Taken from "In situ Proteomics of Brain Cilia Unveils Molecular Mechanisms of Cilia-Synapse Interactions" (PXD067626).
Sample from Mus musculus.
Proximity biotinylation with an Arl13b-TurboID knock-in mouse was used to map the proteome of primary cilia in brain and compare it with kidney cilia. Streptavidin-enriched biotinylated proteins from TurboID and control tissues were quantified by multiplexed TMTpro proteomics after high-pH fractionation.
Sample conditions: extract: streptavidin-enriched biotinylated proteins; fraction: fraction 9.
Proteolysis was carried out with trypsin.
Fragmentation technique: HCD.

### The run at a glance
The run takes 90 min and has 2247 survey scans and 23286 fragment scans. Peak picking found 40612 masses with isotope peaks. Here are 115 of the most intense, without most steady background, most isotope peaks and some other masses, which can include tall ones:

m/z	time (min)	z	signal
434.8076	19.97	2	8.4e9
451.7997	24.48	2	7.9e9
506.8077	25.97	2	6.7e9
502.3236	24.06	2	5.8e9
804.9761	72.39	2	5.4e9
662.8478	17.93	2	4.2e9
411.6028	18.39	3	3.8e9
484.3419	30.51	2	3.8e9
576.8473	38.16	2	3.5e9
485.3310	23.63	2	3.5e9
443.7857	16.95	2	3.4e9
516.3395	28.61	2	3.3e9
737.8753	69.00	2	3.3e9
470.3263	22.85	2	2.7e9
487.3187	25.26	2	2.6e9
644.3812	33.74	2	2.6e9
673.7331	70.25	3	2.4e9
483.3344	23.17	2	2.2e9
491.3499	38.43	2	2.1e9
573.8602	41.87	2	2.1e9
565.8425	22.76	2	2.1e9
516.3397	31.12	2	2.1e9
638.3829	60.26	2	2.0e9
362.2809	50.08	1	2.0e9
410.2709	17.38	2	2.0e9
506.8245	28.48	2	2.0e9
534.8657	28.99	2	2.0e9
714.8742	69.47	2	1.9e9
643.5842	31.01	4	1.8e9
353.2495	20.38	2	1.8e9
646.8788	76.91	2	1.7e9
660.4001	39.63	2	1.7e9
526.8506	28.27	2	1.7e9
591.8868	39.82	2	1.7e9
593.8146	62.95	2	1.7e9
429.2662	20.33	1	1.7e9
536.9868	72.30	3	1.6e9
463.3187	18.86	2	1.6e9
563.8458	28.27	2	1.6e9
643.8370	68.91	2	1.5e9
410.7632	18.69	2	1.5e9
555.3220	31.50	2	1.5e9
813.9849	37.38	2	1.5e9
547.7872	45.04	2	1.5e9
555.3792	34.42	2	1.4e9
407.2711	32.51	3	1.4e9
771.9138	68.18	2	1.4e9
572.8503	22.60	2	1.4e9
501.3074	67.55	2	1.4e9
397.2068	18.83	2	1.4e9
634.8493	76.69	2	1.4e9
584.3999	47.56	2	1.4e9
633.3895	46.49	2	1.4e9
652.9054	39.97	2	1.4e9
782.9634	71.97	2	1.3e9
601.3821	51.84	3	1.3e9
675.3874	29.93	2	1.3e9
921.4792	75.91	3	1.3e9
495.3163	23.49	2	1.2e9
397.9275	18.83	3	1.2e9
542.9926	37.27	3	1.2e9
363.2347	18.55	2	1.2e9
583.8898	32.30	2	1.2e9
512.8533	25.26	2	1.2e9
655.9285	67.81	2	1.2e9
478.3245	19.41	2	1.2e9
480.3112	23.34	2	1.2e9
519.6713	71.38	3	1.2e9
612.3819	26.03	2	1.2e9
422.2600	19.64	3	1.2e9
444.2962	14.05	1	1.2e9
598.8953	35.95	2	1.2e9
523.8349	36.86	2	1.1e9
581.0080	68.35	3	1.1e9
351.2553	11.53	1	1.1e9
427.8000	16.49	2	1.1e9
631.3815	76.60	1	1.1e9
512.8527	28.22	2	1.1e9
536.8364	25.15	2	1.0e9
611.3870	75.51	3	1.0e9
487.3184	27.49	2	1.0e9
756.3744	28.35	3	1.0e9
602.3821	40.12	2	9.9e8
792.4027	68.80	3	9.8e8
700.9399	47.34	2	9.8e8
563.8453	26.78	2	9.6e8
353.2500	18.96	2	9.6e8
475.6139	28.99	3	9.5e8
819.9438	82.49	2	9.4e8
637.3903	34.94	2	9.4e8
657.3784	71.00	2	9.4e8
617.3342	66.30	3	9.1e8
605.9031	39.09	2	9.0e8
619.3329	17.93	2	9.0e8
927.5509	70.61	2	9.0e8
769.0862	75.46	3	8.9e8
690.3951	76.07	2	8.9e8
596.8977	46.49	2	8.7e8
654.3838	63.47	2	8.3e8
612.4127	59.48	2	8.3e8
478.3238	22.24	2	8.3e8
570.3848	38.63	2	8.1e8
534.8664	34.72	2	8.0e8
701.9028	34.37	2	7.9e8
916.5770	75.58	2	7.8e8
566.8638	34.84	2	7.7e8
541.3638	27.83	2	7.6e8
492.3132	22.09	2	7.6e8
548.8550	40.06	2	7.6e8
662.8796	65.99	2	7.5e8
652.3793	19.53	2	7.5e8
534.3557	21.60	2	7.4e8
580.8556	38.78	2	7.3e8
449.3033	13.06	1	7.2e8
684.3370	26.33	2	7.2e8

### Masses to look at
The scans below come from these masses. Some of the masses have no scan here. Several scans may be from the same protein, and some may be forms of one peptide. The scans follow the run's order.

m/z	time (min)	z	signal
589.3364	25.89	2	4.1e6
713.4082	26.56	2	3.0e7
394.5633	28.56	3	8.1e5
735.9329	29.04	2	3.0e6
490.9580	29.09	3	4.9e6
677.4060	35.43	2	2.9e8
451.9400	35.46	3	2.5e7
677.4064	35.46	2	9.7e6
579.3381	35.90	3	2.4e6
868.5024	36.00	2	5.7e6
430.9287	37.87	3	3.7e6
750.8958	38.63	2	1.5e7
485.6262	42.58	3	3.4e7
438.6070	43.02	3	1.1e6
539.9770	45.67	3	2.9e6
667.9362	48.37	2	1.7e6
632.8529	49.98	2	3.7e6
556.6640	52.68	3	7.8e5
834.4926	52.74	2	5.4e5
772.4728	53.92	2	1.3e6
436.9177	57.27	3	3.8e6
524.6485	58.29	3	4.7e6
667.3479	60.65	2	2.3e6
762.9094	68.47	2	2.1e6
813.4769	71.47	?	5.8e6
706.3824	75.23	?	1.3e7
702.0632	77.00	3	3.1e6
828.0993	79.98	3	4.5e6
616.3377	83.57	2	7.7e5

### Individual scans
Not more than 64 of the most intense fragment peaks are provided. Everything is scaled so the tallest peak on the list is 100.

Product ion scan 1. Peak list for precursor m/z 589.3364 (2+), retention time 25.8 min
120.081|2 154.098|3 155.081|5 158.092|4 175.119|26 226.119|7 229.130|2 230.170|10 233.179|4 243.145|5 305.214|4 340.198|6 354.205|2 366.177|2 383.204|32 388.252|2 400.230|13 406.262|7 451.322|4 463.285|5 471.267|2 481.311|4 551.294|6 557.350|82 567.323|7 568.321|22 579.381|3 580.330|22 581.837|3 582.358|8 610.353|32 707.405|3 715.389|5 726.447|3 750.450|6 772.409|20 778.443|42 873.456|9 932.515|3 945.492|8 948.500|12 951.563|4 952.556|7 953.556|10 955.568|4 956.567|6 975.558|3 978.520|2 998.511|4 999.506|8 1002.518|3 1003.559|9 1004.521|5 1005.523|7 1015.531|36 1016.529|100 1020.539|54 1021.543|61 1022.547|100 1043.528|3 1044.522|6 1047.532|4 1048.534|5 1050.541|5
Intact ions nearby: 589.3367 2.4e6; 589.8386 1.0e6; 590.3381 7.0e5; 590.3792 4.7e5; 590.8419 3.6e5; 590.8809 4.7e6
Peptide: [TMTpro]-TGFPAPGAR
P(correct): 99%
Runners-up: none
Protein: Neurocan core protein (Ncan, P55066)
Identified fragments: 175.119 (y1 +R), 400.230 (y4 +PGA), 471.267 (y5 +A), 568.321 (y6 +P), 715.389 (y7 +F), 772.409 (y8 +G), 406.262 (b1 +[TMTpro]-T), 463.285 (b2 +G), 610.353 (b3 +F), 707.405 (b4 +P), 778.443 (b5 +A), 932.515 (b7 +PG), 1003.559 (b8 +A), 158.092 (y1-NH3), 229.130 (y2-NH3), 383.204 (y4-NH3), 551.294 (y6-NH3), 582.358 (a3), 750.450 (a5), 975.558 (a8), 580.330 (precursor-H2O^2), 226.119 (internal APG), 120.081 (F immonium), 305.214 (intact tag)

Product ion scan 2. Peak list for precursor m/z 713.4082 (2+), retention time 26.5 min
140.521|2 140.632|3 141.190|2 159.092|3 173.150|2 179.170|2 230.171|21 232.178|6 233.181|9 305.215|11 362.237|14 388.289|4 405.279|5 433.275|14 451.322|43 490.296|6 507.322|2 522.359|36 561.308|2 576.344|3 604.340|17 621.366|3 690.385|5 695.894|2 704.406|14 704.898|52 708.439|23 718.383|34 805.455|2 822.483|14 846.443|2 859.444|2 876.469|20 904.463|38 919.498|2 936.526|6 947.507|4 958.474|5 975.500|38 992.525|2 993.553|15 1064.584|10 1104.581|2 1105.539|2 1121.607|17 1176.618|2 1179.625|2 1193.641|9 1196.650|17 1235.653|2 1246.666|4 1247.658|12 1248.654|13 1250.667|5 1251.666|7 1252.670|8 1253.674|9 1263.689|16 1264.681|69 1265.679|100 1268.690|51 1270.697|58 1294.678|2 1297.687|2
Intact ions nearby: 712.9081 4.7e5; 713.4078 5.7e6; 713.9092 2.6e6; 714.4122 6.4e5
Peptide: [TMTpro]-GAGNNWAK[TMTpro]
P(correct): 99%
Runners-up: none
Protein: Tubulin beta-2A chain (Tubb2a, Q7TMM9) (or a close relative)
Identified fragments: 451.322 (y1 +K[TMTpro]), 522.359 (y2 +A), 708.439 (y3 +W), 822.483 (y4 +N), 936.526 (y5 +N), 993.553 (y6 +G), 1064.584 (y7 +A), 362.237 (b1 +[TMTpro]-G), 433.275 (b2 +A), 490.296 (b3 +G), 604.340 (b4 +N), 718.383 (b5 +N), 904.463 (b6 +W), 975.500 (b7 +A), 805.455 (y4-NH3), 919.498 (y5-NH3), 958.474 (b7-NH3), 405.279 (a2), 576.344 (a4), 690.385 (a5), 876.469 (a6), 947.507 (a7), 704.406 (precursor-H2O^2), 704.898 (precursor-NH3^2), 159.092 (W immonium), 305.215 (intact tag)

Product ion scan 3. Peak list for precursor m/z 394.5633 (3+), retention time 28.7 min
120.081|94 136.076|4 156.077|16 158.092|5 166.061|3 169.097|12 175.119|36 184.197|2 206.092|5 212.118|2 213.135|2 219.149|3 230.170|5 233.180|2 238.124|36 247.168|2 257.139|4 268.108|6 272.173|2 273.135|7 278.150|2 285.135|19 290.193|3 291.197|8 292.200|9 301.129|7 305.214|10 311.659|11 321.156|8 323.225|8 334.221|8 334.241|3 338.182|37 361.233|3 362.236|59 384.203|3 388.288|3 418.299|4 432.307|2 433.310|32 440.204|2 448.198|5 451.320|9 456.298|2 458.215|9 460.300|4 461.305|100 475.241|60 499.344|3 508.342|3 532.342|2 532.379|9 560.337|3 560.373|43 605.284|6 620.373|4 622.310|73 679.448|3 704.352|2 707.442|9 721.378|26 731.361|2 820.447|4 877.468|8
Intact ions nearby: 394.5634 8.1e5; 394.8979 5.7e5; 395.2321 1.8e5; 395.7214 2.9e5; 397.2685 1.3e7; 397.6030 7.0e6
Peptide: [TMTpro]-GVVFHYR
P(correct): 99%
Runners-up: none
Protein: Neurocan core protein (Ncan, P55066) (or a close relative)
Identified fragments: 175.119 (y1 +R), 338.182 (y2 +Y), 475.241 (y3 +H), 238.124 (y3^2), 622.310 (y4 +F), 311.659 (y4^2), 721.378 (y5 +V), 820.447 (y6 +V), 362.236 (b1 +[TMTpro]-G), 461.305 (b2 +V), 560.373 (b3 +V), 707.442 (b4 +F), 158.092 (y1-NH3), 321.156 (y2-NH3), 458.215 (y3-NH3), 605.284 (y4-NH3), 704.352 (y5-NH3), 334.241 (a1), 433.310 (a2), 532.379 (a3), 679.448 (a4), 257.139 (internal FH-CO), 273.135 (internal HY-CO), 285.135 (internal FH), 301.129 (internal HY), 384.203 (internal VFH), 448.198 (internal FHY), 120.081 (F immonium), 136.076 (Y immonium), 305.214 (intact tag)

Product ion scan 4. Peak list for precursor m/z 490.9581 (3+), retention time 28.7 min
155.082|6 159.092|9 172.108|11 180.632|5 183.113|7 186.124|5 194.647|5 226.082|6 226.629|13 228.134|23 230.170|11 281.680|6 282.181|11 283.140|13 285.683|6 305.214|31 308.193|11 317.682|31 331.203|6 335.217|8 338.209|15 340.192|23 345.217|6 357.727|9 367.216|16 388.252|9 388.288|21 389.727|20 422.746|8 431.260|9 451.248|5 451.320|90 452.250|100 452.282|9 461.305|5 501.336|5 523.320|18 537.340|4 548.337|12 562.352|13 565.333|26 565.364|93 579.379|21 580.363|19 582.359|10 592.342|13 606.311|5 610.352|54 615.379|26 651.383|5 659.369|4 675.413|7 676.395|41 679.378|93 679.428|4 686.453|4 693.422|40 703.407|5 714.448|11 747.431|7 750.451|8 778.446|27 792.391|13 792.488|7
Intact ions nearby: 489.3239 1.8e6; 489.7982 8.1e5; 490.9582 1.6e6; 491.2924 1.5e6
Peptide: [TMTpro]-M[Oxidation]LNVQNK[TMTpro]
P(correct): 99%
Runners-up: none
Protein: Tubulin beta-2A chain (Tubb2a, Q7TMM9) (or a close relative)
Identified fragments: 451.320 (y1 +K[TMTpro]), 565.364 (y2 +N), 693.422 (y3 +Q), 792.488 (y4 +V), 452.250 (b1 +[TMTpro]-M[Oxidation]), 565.333 (b2 +L), 679.378 (b3 +N), 778.446 (b4 +V), 548.337 (y2-NH3), 675.413 (y3-H2O), 676.395 (y3-NH3), 501.336 (b2-CH4SO), 615.379 (b3-CH4SO), 714.448 (b4-CH4SO), 537.340 (a2), 651.383 (a3), 750.451 (a4), 228.134 (internal LN), 305.214 (intact tag)

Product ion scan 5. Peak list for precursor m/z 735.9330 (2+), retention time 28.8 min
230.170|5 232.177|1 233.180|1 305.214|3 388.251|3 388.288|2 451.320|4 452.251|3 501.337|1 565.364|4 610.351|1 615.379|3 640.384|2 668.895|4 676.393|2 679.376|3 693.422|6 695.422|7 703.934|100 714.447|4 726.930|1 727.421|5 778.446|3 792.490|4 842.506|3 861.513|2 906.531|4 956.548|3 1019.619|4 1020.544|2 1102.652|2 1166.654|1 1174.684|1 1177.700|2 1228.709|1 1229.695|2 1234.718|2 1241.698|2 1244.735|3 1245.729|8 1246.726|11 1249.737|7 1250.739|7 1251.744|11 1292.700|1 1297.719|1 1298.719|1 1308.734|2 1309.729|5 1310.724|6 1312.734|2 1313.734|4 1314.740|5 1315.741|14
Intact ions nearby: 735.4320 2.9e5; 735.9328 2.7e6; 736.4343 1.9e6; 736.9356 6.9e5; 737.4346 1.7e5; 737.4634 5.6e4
The same neutral mass as scan 4, in a different charge state and at about the same time. Shared peaks include that scan's b1, b3, b4, y1, y2, y3 and y4.
Peptide: [TMTpro]-M[Oxidation]LNVQNK[TMTpro]
P(correct): 99%
Runners-up: none
Protein: Tubulin beta-2A chain (Tubb2a, Q7TMM9) (or a close relative)
Identified fragments: 451.320 (y1 +K[TMTpro]), 565.364 (y2 +N), 693.422 (y3 +Q), 792.490 (y4 +V), 906.531 (y5 +N), 1019.619 (y6 +L), 452.251 (b1 +[TMTpro]-M[Oxidation]), 679.376 (b3 +LN), 778.446 (b4 +V), 1020.544 (b6 +QN), 676.393 (y3-NH3), 501.337 (b2-CH4SO), 615.379 (b3-CH4SO), 714.447 (b4-CH4SO), 842.506 (b5-CH4SO), 956.548 (b6-CH4SO), 703.934 (precursor-CH4SO^2), 726.930 (precursor-H2O^2), 727.421 (precursor-NH3^2), 305.214 (intact tag)

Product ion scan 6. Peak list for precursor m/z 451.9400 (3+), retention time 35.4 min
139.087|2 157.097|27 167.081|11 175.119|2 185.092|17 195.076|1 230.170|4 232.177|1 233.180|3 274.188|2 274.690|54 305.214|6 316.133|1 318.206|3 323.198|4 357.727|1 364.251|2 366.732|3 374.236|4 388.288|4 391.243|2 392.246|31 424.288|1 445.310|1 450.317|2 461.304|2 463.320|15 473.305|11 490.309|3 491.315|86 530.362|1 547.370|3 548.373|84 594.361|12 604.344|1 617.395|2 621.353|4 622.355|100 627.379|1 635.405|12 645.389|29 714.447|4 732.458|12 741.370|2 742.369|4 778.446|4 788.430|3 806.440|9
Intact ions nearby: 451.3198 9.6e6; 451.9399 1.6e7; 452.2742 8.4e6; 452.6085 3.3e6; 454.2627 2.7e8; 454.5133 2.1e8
Peptide: [TMTpro]-SVMPSPK[TMTpro]
P(correct): 98%
Runners-up: none
Protein: Tubulin beta-2A chain (Tubb2a, Q7TMM9) (or a close relative)
Identified fragments: 548.373 (y2 +PK[TMTpro]), 274.690 (y2^2), 635.405 (y3 +S), 318.206 (y3^2), 732.458 (y4 +P), 366.732 (y4^2), 392.246 (b1 +[TMTpro]-S), 491.315 (b2 +V), 622.355 (b3 +M), 806.440 (b5 +PS), 530.362 (y2-H2O), 617.395 (y3-H2O), 714.447 (y4-H2O), 357.727 (y4-H2O^2), 473.305 (b2-H2O), 604.344 (b3-H2O), 788.430 (b5-H2O), 364.251 (a1), 463.320 (a2), 594.361 (a3), 778.446 (a5), 157.097 (internal PS-CO), 167.081 (internal PS-H2O), 185.092 (internal PS), 316.133 (internal MPS), 305.214 (intact tag)

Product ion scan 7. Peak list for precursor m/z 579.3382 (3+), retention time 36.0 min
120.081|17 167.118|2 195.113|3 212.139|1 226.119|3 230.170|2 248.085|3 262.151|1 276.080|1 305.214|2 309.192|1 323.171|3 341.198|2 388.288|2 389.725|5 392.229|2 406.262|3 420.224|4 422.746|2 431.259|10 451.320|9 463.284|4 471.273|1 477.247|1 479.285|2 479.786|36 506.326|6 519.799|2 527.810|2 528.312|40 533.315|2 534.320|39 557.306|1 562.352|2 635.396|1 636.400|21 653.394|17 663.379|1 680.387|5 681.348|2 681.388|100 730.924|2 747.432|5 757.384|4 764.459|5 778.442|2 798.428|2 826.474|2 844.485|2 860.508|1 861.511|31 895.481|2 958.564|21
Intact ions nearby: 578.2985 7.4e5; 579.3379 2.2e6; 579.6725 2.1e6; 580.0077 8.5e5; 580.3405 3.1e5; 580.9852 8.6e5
Peptide: [TMTpro]-TGAFPPPQGQK[TMTpro]
P(correct): 99%
Runners-up: none
Protein: Acyl-CoA:lysophosphatidylglycerol acyltransferase 1 (Lpgat1, Q91YX5)
Identified fragments: 451.320 (y1 +K[TMTpro]), 636.400 (y3 +GQ), 764.459 (y4 +Q), 861.511 (y5 +P), 431.259 (y5^2), 958.564 (y6 +P), 479.786 (y6^2), 528.312 (y7^2 +P), 406.262 (b1 +[TMTpro]-T), 463.284 (b2 +G), 534.320 (b3 +A), 681.388 (b4 +F), 778.442 (b5 +P), 562.352 (y2-NH3), 747.432 (y4-NH3), 844.485 (y5-NH3), 422.746 (y5-NH3^2), 471.273 (y6-NH3^2), 519.799 (y7-NH3^2), 663.379 (b4-H2O), 506.326 (a3), 653.394 (a4), 167.118 (internal PP-CO), 195.113 (internal PP), 226.119 (internal PQ), 323.171 (internal PPQ), 420.224 (internal PPPQ), 477.247 (internal PPPQG), 120.081 (F immonium), 305.214 (intact tag)

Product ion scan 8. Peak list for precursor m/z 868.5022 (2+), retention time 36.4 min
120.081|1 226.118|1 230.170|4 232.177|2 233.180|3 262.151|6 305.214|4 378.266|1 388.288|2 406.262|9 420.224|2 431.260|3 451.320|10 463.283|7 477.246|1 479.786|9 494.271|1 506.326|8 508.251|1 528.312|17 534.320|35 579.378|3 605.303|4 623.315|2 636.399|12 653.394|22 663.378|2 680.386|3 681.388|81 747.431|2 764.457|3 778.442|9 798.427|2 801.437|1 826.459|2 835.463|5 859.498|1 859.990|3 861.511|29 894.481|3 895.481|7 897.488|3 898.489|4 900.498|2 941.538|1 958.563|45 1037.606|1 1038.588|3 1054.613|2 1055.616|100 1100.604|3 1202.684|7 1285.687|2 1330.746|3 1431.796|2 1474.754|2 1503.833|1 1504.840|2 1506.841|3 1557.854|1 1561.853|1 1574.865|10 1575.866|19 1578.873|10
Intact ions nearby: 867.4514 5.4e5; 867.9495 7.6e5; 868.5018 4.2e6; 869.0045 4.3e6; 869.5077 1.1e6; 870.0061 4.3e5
The same neutral mass as scan 7, in a different charge state and at about the same time. The peaks in common include scan 7's y1, y3, y4, y5, y5^2, y6, y6^2 and y7^2.
Peptide: [TMTpro]-TGAFPPPQGQK[TMTpro]
P(correct): 99%
Runners-up: none
Protein: Acyl-CoA:lysophosphatidylglycerol acyltransferase 1 (Lpgat1, Q91YX5)
Identified fragments: 451.320 (y1 +K[TMTpro]), 579.378 (y2 +Q), 636.399 (y3 +G), 764.457 (y4 +Q), 861.511 (y5 +P), 431.260 (y5^2), 958.563 (y6 +P), 479.786 (y6^2), 1055.616 (y7 +P), 528.312 (y7^2), 1202.684 (y8 +F), 1330.746 (y10 +GA), 406.262 (b1 +[TMTpro]-T), 463.283 (b2 +G), 534.320 (b3 +A), 681.388 (b4 +F), 778.442 (b5 +P), 1100.604 (b8 +PPQ), 1285.687 (b10 +GQ), 747.431 (y4-NH3), 941.538 (y6-NH3), 1038.588 (y7-NH3), 663.378 (b4-H2O), 378.266 (a1), 506.326 (a3), 653.394 (a4), 859.498 (precursor-H2O^2), 859.990 (precursor-NH3^2), 226.118 (internal PQ), 420.224 (internal PPPQ), 477.246 (internal PPPQG), 508.251 (internal PPQGQ), 605.303 (internal PPPQGQ), 120.081 (F immonium), 305.214 (intact tag)

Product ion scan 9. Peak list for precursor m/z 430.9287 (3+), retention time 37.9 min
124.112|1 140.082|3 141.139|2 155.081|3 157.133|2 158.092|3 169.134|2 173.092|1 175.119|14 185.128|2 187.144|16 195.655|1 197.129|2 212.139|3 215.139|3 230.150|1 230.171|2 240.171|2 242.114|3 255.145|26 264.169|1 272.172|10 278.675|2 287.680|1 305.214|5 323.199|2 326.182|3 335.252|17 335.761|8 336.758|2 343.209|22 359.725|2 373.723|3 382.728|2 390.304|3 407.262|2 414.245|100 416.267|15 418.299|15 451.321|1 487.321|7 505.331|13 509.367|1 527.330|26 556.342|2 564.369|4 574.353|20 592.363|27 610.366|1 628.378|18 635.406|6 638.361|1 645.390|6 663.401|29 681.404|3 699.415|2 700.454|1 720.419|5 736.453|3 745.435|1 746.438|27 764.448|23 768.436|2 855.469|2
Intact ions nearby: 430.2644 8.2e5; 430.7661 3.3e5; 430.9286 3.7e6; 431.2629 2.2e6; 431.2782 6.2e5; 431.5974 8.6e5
Peptide: [TMTpro]-LSSATIAAPR
P(correct): 99%
Runners-up: none
Protein: Neurocan core protein (Ncan, P55066)
Identified fragments: 175.119 (y1 +R), 272.172 (y2 +P), 343.209 (y3 +A), 414.245 (y4 +A), 527.330 (y5 +I), 264.169 (y5^2), 628.378 (y6 +T), 699.415 (y7 +A), 418.299 (b1 +[TMTpro]-L), 505.331 (b2 +S), 592.363 (b3 +S), 663.401 (b4 +A), 764.448 (b5 +T), 158.092 (y1-NH3), 255.145 (y2-NH3), 326.182 (y3-NH3), 610.366 (y6-H2O), 681.404 (y7-H2O), 768.436 (y8-H2O), 855.469 (y9-H2O), 487.321 (b2-H2O), 574.353 (b3-H2O), 645.390 (b4-H2O), 746.438 (b5-H2O), 390.304 (a1), 564.369 (a3), 635.406 (a4), 736.453 (a5), 155.081 (internal AT-H2O), 157.133 (internal IA-CO), 173.092 (internal AT), 185.128 (internal IA), 187.144 (internal TI-CO), 197.129 (internal TI-H2O), 215.139 (internal TI), 305.214 (intact tag)

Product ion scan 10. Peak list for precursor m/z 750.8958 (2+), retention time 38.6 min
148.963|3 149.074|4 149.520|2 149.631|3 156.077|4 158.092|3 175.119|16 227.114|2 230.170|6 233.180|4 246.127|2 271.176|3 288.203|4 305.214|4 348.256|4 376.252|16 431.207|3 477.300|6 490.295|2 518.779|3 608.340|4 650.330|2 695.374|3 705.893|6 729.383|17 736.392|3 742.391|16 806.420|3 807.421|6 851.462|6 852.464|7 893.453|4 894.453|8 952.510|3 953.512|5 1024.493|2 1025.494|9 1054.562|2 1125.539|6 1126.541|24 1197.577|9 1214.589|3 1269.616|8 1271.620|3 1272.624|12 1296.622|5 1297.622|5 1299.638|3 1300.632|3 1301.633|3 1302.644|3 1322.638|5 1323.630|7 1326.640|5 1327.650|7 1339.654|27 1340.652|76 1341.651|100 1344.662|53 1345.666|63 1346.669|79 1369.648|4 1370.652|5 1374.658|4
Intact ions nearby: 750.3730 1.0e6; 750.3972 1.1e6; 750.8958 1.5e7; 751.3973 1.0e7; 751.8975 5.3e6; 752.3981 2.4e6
Peptide: [TMTpro]-ATMSGVTTC[Carbamidomethyl]LR
P(correct): 90%
Runners-up: none
Protein: Tubulin beta-2A chain (Tubb2a, Q7TMM9) (or a close relative)
Identified fragments: 175.119 (y1 +R), 288.203 (y2 +L), 650.330 (y5 +TTC[Carbamidomethyl]), 806.420 (y7 +GV), 893.453 (y8 +S), 1024.493 (y9 +M), 1125.539 (y10 +T), 376.252 (b1 +[TMTpro]-A), 477.300 (b2 +T), 608.340 (b3 +M), 695.374 (b4 +S), 851.462 (b6 +GV), 952.510 (b7 +T), 158.092 (y1-NH3), 271.176 (y2-NH3), 431.207 (y3-NH3), 348.256 (a1), 305.214 (intact tag)

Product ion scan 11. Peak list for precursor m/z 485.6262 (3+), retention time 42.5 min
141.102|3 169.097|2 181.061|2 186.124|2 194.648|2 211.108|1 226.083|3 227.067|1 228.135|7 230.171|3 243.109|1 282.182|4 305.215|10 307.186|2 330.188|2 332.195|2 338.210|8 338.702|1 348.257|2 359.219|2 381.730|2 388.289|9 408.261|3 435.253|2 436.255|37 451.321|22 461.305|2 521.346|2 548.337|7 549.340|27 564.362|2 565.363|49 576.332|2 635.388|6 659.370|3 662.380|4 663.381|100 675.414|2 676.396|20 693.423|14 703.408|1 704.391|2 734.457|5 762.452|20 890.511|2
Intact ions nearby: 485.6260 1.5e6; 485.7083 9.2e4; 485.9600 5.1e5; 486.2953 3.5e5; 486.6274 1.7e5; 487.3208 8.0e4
Against scan 5, this peptide measures about 15.99 Da lighter. Shared peaks include that scan's y1, y2 and y3. Moved by the same mass: scan 5's b1 to 436.255, b3 to 663.381, b4 to 762.452.
Peptide: [TMTpro]-MLNVQNK[TMTpro]
P(correct): 99%
Runners-up: none
Protein: Tubulin beta-2A chain (Tubb2a, Q7TMM9) (or a close relative)
Identified fragments: 451.321 (y1 +K[TMTpro]), 565.363 (y2 +N), 693.423 (y3 +Q), 436.255 (b1 +[TMTpro]-M), 549.340 (b2 +L), 663.381 (b3 +N), 762.452 (b4 +V), 890.511 (b5 +Q), 548.337 (y2-NH3), 675.414 (y3-H2O), 676.396 (y3-NH3), 338.702 (y3-NH3^2), 408.261 (a1), 521.346 (a2), 635.388 (a3), 734.457 (a4), 228.135 (internal LN), 243.109 (internal QN), 305.215 (intact tag)

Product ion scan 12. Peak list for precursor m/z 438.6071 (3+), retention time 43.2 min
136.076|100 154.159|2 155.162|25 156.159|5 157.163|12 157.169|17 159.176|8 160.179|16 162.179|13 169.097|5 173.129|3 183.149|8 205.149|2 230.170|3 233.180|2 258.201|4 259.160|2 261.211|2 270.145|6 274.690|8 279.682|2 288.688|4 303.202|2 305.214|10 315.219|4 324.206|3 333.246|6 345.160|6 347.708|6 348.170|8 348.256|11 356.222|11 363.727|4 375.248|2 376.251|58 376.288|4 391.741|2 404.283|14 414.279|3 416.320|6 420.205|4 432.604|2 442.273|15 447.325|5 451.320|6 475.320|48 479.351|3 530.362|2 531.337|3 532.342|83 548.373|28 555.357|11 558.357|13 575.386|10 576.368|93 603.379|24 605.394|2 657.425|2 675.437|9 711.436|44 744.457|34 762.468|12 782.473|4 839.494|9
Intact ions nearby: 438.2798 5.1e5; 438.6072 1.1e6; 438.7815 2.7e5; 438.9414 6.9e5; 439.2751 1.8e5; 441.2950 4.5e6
Peptide: [TMTpro]-AVGPSFK[TMTpro]
P(correct): 80%
Runners-up: something unlisted (prob. 20%)
Protein: Ectonucleotide pyrophosphatase/phosphodiesterase family member 7 (Enpp7, Q3TIW9), if the peptide is right
Identified fragments: 451.320 (y1 +K[TMTpro]), 782.473 (y4 +PSF), 391.741 (y4^2), 839.494 (y5 +G), 376.251 (b1 +[TMTpro]-A), 475.320 (b2 +V), 532.342 (b3 +G), 348.256 (a1), 447.325 (a2), 432.604 (precursor-H2O^3), 305.214 (intact tag)

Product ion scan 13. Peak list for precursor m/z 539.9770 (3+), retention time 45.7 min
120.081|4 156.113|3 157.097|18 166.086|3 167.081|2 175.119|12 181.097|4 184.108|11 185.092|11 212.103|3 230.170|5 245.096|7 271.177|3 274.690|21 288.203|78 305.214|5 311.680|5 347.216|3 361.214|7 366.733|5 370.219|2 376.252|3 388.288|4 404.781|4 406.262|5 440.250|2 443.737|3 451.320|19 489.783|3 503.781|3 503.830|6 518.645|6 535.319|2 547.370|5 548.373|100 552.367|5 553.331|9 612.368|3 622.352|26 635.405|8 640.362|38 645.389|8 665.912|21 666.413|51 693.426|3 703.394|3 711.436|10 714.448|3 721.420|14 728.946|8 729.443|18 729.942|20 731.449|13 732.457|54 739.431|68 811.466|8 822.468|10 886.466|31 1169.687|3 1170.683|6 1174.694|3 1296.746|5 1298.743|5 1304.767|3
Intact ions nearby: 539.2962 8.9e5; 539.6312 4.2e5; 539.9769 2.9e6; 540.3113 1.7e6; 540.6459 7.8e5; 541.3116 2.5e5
Relative to scan 6, this peptide measures about 264.11 Da heavier. The peaks in common include that scan's y2, y2^2, y3, y4 and y4^2. Shifted by that mass: that scan's b3 to 886.466 (b5 here).
Peptide: [TMTpro]-TFSVM[Oxidation]PSPK[TMTpro]
P(correct): 99%
Runners-up: none
Protein: Tubulin beta-2A chain (Tubb2a, Q7TMM9) (or a close relative)
Identified fragments: 451.320 (y1 +K[TMTpro]), 548.373 (y2 +P), 274.690 (y2^2), 635.405 (y3 +S), 732.457 (y4 +P), 366.733 (y4^2), 440.250 (y5^2 +M[Oxidation]), 489.783 (y6^2 +V), 406.262 (b1 +[TMTpro]-T), 553.331 (b2 +F), 640.362 (b3 +S), 739.431 (b4 +V), 886.466 (b5 +M[Oxidation]), 714.448 (y4-H2O), 535.319 (b2-H2O), 622.352 (b3-H2O), 721.420 (b4-H2O), 822.468 (b5-CH4SO), 612.368 (a3), 711.436 (a4), 518.645 (precursor-CH4SO^3), 157.097 (internal PS-CO), 167.081 (internal PS-H2O), 185.092 (internal PS), 245.096 (internal M[Oxidation]P), 120.081 (F immonium), 305.214 (intact tag)

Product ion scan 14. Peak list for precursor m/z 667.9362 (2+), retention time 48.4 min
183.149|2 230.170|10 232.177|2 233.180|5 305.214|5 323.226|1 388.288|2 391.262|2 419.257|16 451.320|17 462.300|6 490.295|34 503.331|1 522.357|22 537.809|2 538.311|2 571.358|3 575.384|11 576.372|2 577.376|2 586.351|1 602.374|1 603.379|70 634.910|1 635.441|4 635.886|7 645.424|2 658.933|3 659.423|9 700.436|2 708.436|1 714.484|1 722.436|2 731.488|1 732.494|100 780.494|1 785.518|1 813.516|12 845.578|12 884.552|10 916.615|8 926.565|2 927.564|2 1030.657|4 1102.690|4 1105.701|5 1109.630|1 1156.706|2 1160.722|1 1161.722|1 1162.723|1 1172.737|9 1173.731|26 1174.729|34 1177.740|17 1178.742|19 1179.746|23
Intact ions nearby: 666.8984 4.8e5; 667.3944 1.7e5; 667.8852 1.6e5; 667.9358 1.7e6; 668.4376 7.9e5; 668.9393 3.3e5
Peptide: [TMTpro]-NALPIAK[TMTpro]
P(correct): 85%
Runners-up: something unlisted (prob. 15%)
Identified fragments: 451.320 (y1 +K[TMTpro]), 522.357 (y2 +A), 635.441 (y3 +I), 732.494 (y4 +P), 845.578 (y5 +L), 916.615 (y6 +A), 419.257 (b1 +[TMTpro]-N), 490.295 (b2 +A), 603.379 (b3 +L), 700.436 (b4 +P), 813.516 (b5 +I), 884.552 (b6 +A), 714.484 (y4-H2O), 586.351 (b3-NH3), 391.262 (a1), 462.300 (a2), 575.384 (a3), 785.518 (a5), 658.933 (precursor-H2O^2), 659.423 (precursor-NH3^2), 305.214 (intact tag)

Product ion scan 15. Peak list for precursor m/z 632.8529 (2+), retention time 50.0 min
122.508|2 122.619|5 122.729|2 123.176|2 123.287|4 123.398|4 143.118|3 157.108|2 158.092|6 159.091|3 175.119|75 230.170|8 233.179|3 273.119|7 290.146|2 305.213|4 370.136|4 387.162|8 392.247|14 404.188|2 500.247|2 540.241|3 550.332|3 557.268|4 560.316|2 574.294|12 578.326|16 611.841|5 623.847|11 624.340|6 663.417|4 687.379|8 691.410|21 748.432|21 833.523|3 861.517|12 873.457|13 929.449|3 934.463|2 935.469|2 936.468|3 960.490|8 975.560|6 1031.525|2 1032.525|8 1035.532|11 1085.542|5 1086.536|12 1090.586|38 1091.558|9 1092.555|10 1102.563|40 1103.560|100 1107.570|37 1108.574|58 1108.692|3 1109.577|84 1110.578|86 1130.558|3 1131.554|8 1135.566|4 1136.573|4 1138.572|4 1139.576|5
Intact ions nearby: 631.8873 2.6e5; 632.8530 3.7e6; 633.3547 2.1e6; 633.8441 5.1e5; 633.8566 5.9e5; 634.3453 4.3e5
Peptide: [TMTpro]-SWIGLNDR
P(correct): 99%
Runners-up: none
Protein: Neurocan core protein (Ncan, P55066)
Identified fragments: 175.119 (y1 +R), 290.146 (y2 +D), 404.188 (y3 +N), 574.294 (y5 +GL), 687.379 (y6 +I), 873.457 (y7 +W), 392.247 (b1 +[TMTpro]-S), 578.326 (b2 +W), 691.410 (b3 +I), 748.432 (b4 +G), 861.517 (b5 +L), 975.560 (b6 +N), 1090.586 (b7 +D), 157.108 (y1-H2O), 158.092 (y1-NH3), 273.119 (y2-NH3), 387.162 (y3-NH3), 500.247 (y4-NH3), 557.268 (y5-NH3), 560.316 (b2-H2O), 550.332 (a2), 663.417 (a3), 833.523 (a5), 623.847 (precursor-H2O^2), 624.340 (precursor-NH3^2), 159.091 (W immonium), 305.213 (intact tag)

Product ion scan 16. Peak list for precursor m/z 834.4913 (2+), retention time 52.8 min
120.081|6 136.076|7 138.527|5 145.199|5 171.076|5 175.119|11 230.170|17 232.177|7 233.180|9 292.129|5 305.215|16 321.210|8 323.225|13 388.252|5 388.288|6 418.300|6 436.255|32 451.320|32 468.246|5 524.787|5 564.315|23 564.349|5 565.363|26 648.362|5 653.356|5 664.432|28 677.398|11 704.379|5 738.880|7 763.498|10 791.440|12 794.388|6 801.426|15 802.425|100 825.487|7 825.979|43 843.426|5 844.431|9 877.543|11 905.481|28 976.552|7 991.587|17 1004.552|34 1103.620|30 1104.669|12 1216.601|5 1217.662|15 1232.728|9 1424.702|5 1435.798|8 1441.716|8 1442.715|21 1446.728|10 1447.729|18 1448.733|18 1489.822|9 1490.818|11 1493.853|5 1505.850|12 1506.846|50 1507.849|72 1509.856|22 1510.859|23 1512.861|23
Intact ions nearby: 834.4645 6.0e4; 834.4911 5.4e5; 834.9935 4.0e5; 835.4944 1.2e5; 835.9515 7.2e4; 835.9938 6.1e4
Peptide: [TMTpro]-MQLNNVVNK[TMTpro]
P(correct): 99%
Runners-up: none
Protein: Nesprin-1 (Syne1, Q6ZWR6)
Identified fragments: 451.320 (y1 +K[TMTpro]), 565.363 (y2 +N), 664.432 (y3 +V), 763.498 (y4 +V), 877.543 (y5 +N), 991.587 (y6 +N), 1104.669 (y7 +L), 1232.728 (y8 +Q), 436.255 (b1 +[TMTpro]-M), 564.315 (b2 +Q), 677.398 (b3 +L), 791.440 (b4 +N), 905.481 (b5 +N), 1004.552 (b6 +V), 1103.620 (b7 +V), 1217.662 (b8 +N), 976.552 (a6), 825.487 (precursor-H2O^2), 825.979 (precursor-NH3^2), 305.215 (intact tag)

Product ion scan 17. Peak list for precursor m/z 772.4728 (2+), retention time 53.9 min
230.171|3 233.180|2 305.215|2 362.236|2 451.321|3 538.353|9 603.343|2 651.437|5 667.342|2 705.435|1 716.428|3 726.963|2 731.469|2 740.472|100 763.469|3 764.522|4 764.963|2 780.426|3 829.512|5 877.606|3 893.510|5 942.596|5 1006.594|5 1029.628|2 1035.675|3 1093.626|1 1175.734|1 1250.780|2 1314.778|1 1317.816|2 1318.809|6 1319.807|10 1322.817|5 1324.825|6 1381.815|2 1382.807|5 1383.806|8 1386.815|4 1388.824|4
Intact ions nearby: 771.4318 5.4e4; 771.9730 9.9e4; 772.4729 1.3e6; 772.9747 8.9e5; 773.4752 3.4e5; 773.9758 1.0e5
Peptide: [TMTpro]-GM[Oxidation]GTLLISK[TMTpro]
P(correct): 99%
Runners-up: none
Protein: Tubulin beta-2A chain (Tubb2a, Q7TMM9) (or a close relative)
Identified fragments: 451.321 (y1 +K[TMTpro]), 538.353 (y2 +S), 651.437 (y3 +I), 764.522 (y4 +L), 877.606 (y5 +L), 1035.675 (y7 +GT), 362.236 (b1 +[TMTpro]-G), 667.342 (b4 +M[Oxidation]GT), 780.426 (b5 +L), 893.510 (b6 +L), 1006.594 (b7 +I), 1093.626 (b8 +S), 603.343 (b4-CH4SO), 716.428 (b5-CH4SO), 829.512 (b6-CH4SO), 942.596 (b7-CH4SO), 1029.628 (b8-CH4SO), 740.472 (precursor-CH4SO^2), 763.469 (precursor-H2O^2), 305.215 (intact tag)

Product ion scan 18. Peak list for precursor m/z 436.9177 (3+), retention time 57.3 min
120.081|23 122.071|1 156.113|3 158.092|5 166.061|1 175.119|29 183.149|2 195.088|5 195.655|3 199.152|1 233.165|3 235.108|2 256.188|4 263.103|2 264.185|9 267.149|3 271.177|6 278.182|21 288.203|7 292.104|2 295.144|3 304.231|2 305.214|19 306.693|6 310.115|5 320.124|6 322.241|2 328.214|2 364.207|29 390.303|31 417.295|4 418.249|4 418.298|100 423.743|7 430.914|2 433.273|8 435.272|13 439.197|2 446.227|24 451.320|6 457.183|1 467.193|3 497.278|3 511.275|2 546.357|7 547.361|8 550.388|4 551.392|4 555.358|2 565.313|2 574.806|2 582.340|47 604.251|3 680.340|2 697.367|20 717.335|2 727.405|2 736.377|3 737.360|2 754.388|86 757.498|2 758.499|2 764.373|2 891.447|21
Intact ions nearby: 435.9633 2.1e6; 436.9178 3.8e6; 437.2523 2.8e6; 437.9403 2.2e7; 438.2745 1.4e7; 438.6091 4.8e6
Peptide: [TMTpro]-IHGDFFIR
P(correct): 99%
Runners-up: none
Protein: Acyl-CoA:lysophosphatidylglycerol acyltransferase 1 (Lpgat1, Q91YX5)
Identified fragments: 175.119 (y1 +R), 288.203 (y2 +I), 435.272 (y3 +F), 582.340 (y4 +F), 697.367 (y5 +D), 754.388 (y6 +G), 891.447 (y7 +H), 446.227 (y7^2), 418.298 (b1 +[TMTpro]-I), 555.358 (b2 +H), 278.182 (b2^2), 306.693 (b3^2 +G), 727.405 (b4 +D), 364.207 (b4^2), 511.275 (b6^2 +FF), 158.092 (y1-NH3), 271.177 (y2-NH3), 418.249 (y3-NH3), 565.313 (y4-NH3), 680.340 (y5-NH3), 736.377 (y6-H2O), 737.360 (y6-NH3), 390.303 (a1), 430.914 (precursor-H2O^3), 195.088 (internal HG), 235.108 (internal DF-CO), 263.103 (internal DF), 267.149 (internal FF-CO), 295.144 (internal FF), 310.115 (internal HGD), 320.124 (internal GDF), 457.183 (internal HGDF), 467.193 (internal GDFF), 120.081 (F immonium), 305.214 (intact tag)

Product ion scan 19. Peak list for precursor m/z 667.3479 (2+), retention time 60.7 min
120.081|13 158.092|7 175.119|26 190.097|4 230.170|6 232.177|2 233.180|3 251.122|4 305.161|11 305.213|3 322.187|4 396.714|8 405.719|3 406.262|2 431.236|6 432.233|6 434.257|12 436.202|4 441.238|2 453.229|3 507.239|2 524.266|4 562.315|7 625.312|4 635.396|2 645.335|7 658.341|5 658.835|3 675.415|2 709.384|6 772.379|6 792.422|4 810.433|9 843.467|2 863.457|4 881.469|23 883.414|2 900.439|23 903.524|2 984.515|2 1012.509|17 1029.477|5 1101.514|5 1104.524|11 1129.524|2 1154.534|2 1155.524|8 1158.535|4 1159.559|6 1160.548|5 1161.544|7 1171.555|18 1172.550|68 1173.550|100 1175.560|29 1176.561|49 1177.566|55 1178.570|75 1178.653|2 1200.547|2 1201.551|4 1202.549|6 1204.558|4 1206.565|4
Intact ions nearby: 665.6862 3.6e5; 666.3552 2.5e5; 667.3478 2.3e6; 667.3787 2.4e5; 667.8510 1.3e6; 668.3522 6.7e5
Peptide: [TMTpro]-EQFTAMFR
P(correct): 99%
Runners-up: none
Protein: Tubulin beta-2A chain (Tubb2a, Q7TMM9) (or a close relative)
Identified fragments: 175.119 (y1 +R), 322.187 (y2 +F), 453.229 (y3 +M), 524.266 (y4 +A), 625.312 (y5 +T), 772.379 (y6 +F), 900.439 (y7 +Q), 434.257 (b1 +[TMTpro]-E), 562.315 (b2 +Q), 709.384 (b3 +F), 810.433 (b4 +T), 881.469 (b5 +A), 1012.509 (b6 +M), 158.092 (y1-NH3), 305.161 (y2-NH3), 436.202 (y3-NH3), 507.239 (y4-NH3), 883.414 (y7-NH3), 792.422 (b4-H2O), 863.457 (b5-H2O), 406.262 (a1), 984.515 (a6), 658.341 (precursor-H2O^2), 658.835 (precursor-NH3^2), 120.081 (F immonium), 305.213 (intact tag)

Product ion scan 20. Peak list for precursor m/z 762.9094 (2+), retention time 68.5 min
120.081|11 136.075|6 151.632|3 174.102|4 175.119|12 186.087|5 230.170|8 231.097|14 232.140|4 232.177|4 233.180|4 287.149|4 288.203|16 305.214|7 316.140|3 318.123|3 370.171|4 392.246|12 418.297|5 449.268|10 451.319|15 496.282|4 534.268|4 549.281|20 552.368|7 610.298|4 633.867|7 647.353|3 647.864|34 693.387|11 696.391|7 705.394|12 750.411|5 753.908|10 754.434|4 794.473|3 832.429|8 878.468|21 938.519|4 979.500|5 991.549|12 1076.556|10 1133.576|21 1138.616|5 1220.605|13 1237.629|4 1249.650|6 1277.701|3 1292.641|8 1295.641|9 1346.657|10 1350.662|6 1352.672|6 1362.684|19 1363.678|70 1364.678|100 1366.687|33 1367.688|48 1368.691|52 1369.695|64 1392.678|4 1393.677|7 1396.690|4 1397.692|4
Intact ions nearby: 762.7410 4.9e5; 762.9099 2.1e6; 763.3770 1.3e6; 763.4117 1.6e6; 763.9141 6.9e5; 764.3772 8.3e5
Peptide: [TMTpro]-SGPFGQIFRPD
P(correct): 50%
Runners-up: [TMTpro]-SGPFGQLFRPD (prob. 50%)
The sequence fits with Ile and with Leu.
Protein: Tubulin beta-2A chain (Tubb2a, Q7TMM9) (or a close relative)
Identified fragments (first sequence): 231.097 (y2 +PD), 534.268 (y4 +FR), 647.353 (y5 +I), 832.429 (y7 +GQ), 979.500 (y8 +F), 1076.556 (y9 +P), 1133.576 (y10 +G), 392.246 (b1 +[TMTpro]-S), 449.268 (b2 +G), 693.387 (b4 +PF), 750.411 (b5 +G), 878.468 (b6 +Q), 991.549 (b7 +I), 1138.616 (b8 +F), 647.864 (b9^2 +R), 696.391 (b10^2 +P), 370.171 (y3-NH3), 1277.701 (b9-NH3), 753.908 (precursor-H2O^2), 120.081 (F immonium), 305.214 (intact tag)

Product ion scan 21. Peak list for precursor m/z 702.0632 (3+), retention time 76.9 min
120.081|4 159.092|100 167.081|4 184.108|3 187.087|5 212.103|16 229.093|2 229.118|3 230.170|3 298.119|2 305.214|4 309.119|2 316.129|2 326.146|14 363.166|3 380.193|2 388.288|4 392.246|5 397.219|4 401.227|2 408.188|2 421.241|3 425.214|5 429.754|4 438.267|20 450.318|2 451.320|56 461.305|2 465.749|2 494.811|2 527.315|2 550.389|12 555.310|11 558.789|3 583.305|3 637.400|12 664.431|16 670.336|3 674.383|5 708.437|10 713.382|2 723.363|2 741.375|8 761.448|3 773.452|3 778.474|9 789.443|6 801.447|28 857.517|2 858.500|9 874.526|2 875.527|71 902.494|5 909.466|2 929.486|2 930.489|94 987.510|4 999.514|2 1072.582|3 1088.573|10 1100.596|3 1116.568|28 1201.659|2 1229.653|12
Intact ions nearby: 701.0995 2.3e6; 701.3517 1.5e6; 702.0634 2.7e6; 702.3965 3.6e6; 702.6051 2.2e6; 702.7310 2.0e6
Peptide: [TMTpro]-SYFVEWIPNNVK[TMTpro]
P(correct): 99%
Runners-up: none
Protein: Tubulin beta-2A chain (Tubb2a, Q7TMM9) (or a close relative)
Identified fragments: 451.320 (y1 +K[TMTpro]), 550.389 (y2 +V), 664.431 (y3 +N), 778.474 (y4 +N), 875.527 (y5 +P), 438.267 (y5^2), 494.811 (y6^2 +I), 392.246 (b1 +[TMTpro]-S), 555.310 (b2 +Y), 801.447 (b4 +FV), 930.489 (b5 +E), 1116.568 (b6 +W), 1229.653 (b7 +I), 761.448 (y4-NH3), 858.500 (y5-NH3), 429.754 (y5-NH3^2), 527.315 (a2), 674.383 (a3), 773.452 (a4), 902.494 (a5), 1088.573 (a6), 1201.659 (a7), 184.108 (internal PN-CO), 212.103 (internal PN), 229.093 (internal NN), 229.118 (internal VE), 298.119 (internal EW-H2O), 316.129 (internal EW), 326.146 (internal PNN), 425.214 (internal PNNV), 120.081 (F immonium), 159.092 (W immonium), 305.214 (intact tag)

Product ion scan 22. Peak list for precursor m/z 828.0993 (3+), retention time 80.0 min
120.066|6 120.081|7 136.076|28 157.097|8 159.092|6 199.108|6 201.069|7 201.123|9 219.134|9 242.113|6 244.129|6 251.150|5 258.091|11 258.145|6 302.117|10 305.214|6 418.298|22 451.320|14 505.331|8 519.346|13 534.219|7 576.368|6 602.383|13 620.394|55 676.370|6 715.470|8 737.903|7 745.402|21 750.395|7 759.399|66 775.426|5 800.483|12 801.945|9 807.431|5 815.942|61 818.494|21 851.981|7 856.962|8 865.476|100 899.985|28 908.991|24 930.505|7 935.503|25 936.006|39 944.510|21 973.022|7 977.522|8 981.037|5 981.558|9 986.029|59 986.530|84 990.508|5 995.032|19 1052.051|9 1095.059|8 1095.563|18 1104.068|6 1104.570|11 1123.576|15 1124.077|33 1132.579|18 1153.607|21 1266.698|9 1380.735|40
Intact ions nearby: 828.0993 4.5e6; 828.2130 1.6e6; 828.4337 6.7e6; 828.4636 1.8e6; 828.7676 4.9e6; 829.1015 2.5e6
Peptide: [TMTpro]-LTTPTYGDLNHLVSATMSGVT
P(correct): 99%
Runners-up: none
Protein: Tubulin beta-2A chain (Tubb2a, Q7TMM9) (or a close relative)
Identified fragments: 120.066 (y1 +T), 219.134 (y2 +V), 418.298 (b1 +[TMTpro]-L), 519.346 (b2 +T), 620.394 (b3 +T), 818.494 (b5 +PT), 981.558 (b6 +Y), 1153.607 (b8 +GD), 1266.698 (b9 +L), 1380.735 (b10 +N), 759.399 (b11^2 +H), 815.942 (b12^2 +L), 865.476 (b13^2 +V), 908.991 (b14^2 +S), 944.510 (b15^2 +A), 995.032 (b16^2 +T), 1104.068 (b18^2 +MS), 1132.579 (b19^2 +G), 201.123 (y2-H2O), 258.145 (y3-H2O), 602.383 (b3-H2O), 800.483 (b5-H2O), 750.395 (b11-H2O^2), 807.431 (b12-NH3^2), 856.962 (b13-NH3^2), 899.985 (b14-H2O^2), 935.503 (b15-H2O^2), 986.029 (b16-H2O^2), 986.530 (b16-NH3^2), 1095.059 (b18-H2O^2), 1095.563 (b18-NH3^2), 1123.576 (b19-H2O^2), 1124.077 (b19-NH3^2), 157.097 (internal GV), 199.108 (internal TP), 244.129 (internal SGV), 251.150 (internal HL), 534.219 (internal PTYGD), 136.076 (Y immonium), 305.214 (intact tag), 936.006 (b15-H2O^2+i), 1104.570 (b18^2+i)

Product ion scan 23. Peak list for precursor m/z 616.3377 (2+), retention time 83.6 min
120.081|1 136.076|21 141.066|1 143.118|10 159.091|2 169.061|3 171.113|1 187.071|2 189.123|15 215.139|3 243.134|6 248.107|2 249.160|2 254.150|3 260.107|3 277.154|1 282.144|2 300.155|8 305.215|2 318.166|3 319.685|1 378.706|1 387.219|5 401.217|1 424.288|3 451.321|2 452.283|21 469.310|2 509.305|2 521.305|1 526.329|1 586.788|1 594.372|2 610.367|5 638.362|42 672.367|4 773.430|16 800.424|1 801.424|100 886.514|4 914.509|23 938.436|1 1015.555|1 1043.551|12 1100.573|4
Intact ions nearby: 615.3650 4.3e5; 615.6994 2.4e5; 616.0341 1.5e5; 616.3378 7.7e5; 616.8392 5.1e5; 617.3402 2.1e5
Peptide: [TMTpro]-FWYIEGL
P(correct): 99%
Runners-up: none
Protein: Acyl-CoA:lysophosphatidylglycerol acyltransferase 1 (Lpgat1, Q91YX5)
Identified fragments: 189.123 (y2 +GL), 318.166 (y3 +E), 452.283 (b1 +[TMTpro]-F), 638.362 (b2 +W), 801.424 (b3 +Y), 914.509 (b4 +I), 1043.551 (b5 +E), 1100.573 (b6 +G), 171.113 (y2-H2O), 300.155 (y3-H2O), 424.288 (a1), 610.367 (a2), 773.430 (a3), 886.514 (a4), 1015.555 (a5), 169.061 (internal EG-H2O), 187.071 (internal EG), 215.139 (internal IE-CO), 243.134 (internal IE), 249.160 (internal YI-CO), 277.154 (internal YI), 120.081 (F immonium), 136.076 (Y immonium), 159.091 (W immonium), 305.215 (intact tag)

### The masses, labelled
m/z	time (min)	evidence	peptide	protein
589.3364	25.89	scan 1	[TMTpro]-TGFPAPGAR	Ncan
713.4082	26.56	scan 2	[TMTpro]-GAGNNWAK[TMTpro]	Tubb2a (or a close relative)
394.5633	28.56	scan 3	[TMTpro]-GVVFHYR	Ncan (or a close relative)
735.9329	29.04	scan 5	[TMTpro]-M[Oxidation]LNVQNK[TMTpro]	Tubb2a (or a close relative)
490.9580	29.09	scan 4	[TMTpro]-M[Oxidation]LNVQNK[TMTpro]	Tubb2a (or a close relative)
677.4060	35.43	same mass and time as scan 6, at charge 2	[TMTpro]-SVMPSPK[TMTpro]	Tubb2a (or a close relative)
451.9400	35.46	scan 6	[TMTpro]-SVMPSPK[TMTpro]	Tubb2a (or a close relative)
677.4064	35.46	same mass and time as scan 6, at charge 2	[TMTpro]-SVMPSPK[TMTpro]	Tubb2a (or a close relative)
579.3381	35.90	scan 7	[TMTpro]-TGAFPPPQGQK[TMTpro]	Lpgat1
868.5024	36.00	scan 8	[TMTpro]-TGAFPPPQGQK[TMTpro]	Lpgat1
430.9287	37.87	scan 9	[TMTpro]-LSSATIAAPR	Ncan
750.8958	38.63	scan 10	[TMTpro]-ATMSGVTTC[Carbamidomethyl]LR	Tubb2a (or a close relative)
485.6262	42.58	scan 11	[TMTpro]-MLNVQNK[TMTpro]	Tubb2a (or a close relative)
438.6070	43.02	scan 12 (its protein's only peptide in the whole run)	[TMTpro]-AVGPSFK[TMTpro] (uncertain)	Enpp7, if the peptide is right (rests on one peptide)
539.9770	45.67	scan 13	[TMTpro]-TFSVM[Oxidation]PSPK[TMTpro]	Tubb2a (or a close relative)
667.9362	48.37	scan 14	[TMTpro]-NALPIAK[TMTpro]	-
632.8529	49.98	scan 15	[TMTpro]-SWIGLNDR	Ncan
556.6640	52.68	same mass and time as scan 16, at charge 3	[TMTpro]-MQLNNVVNK[TMTpro]	Syne1
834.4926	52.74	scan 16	[TMTpro]-MQLNNVVNK[TMTpro]	Syne1
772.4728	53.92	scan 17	[TMTpro]-GM[Oxidation]GTLLISK[TMTpro]	Tubb2a (or a close relative)
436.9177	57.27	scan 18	[TMTpro]-IHGDFFIR	Lpgat1
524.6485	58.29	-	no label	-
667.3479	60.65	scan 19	[TMTpro]-EQFTAMFR	Tubb2a (or a close relative)
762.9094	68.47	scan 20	[TMTpro]-SGPFGQIFRPD (I or L uncertain)	Tubb2a (or a close relative)
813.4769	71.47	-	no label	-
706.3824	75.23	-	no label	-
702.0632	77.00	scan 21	[TMTpro]-SYFVEWIPNNVK[TMTpro]	Tubb2a (or a close relative)
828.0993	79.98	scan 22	[TMTpro]-LTTPTYGDLNHLVSATMSGVT	Tubb2a (or a close relative)
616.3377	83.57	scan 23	[TMTpro]-FWYIEGL	Lpgat1

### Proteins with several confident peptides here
- Scans 1, 3, 9 and 15: 4 peptides of Neurocan core protein (Ncan, P55066). These scans cover residues 158-164, 183-192, 341-349 and 1095-1102 of its 1268 residues. 1 of the peptides could also come from a close relative.
- Scans 2, 4, 5, 6, 10, 11, 13, 17, 19, 20, 21 and 22: 10 peptides of Tubulin beta-2A chain (Tubb2a, Q7TMM9). These scans cover residues 78-88, 96-103, 146-154, 166-174, 217-241, 330-336, 339-350 and 383-390 of its 445 residues. Each could also come from a close relative.
- Scans 7, 8, 18 and 23: 3 peptides of Acyl-CoA:lysophosphatidylglycerol acyltransferase 1 (Lpgat1, Q91YX5). These scans cover residues 54-60, 143-150 and 320-330 of its 370 residues.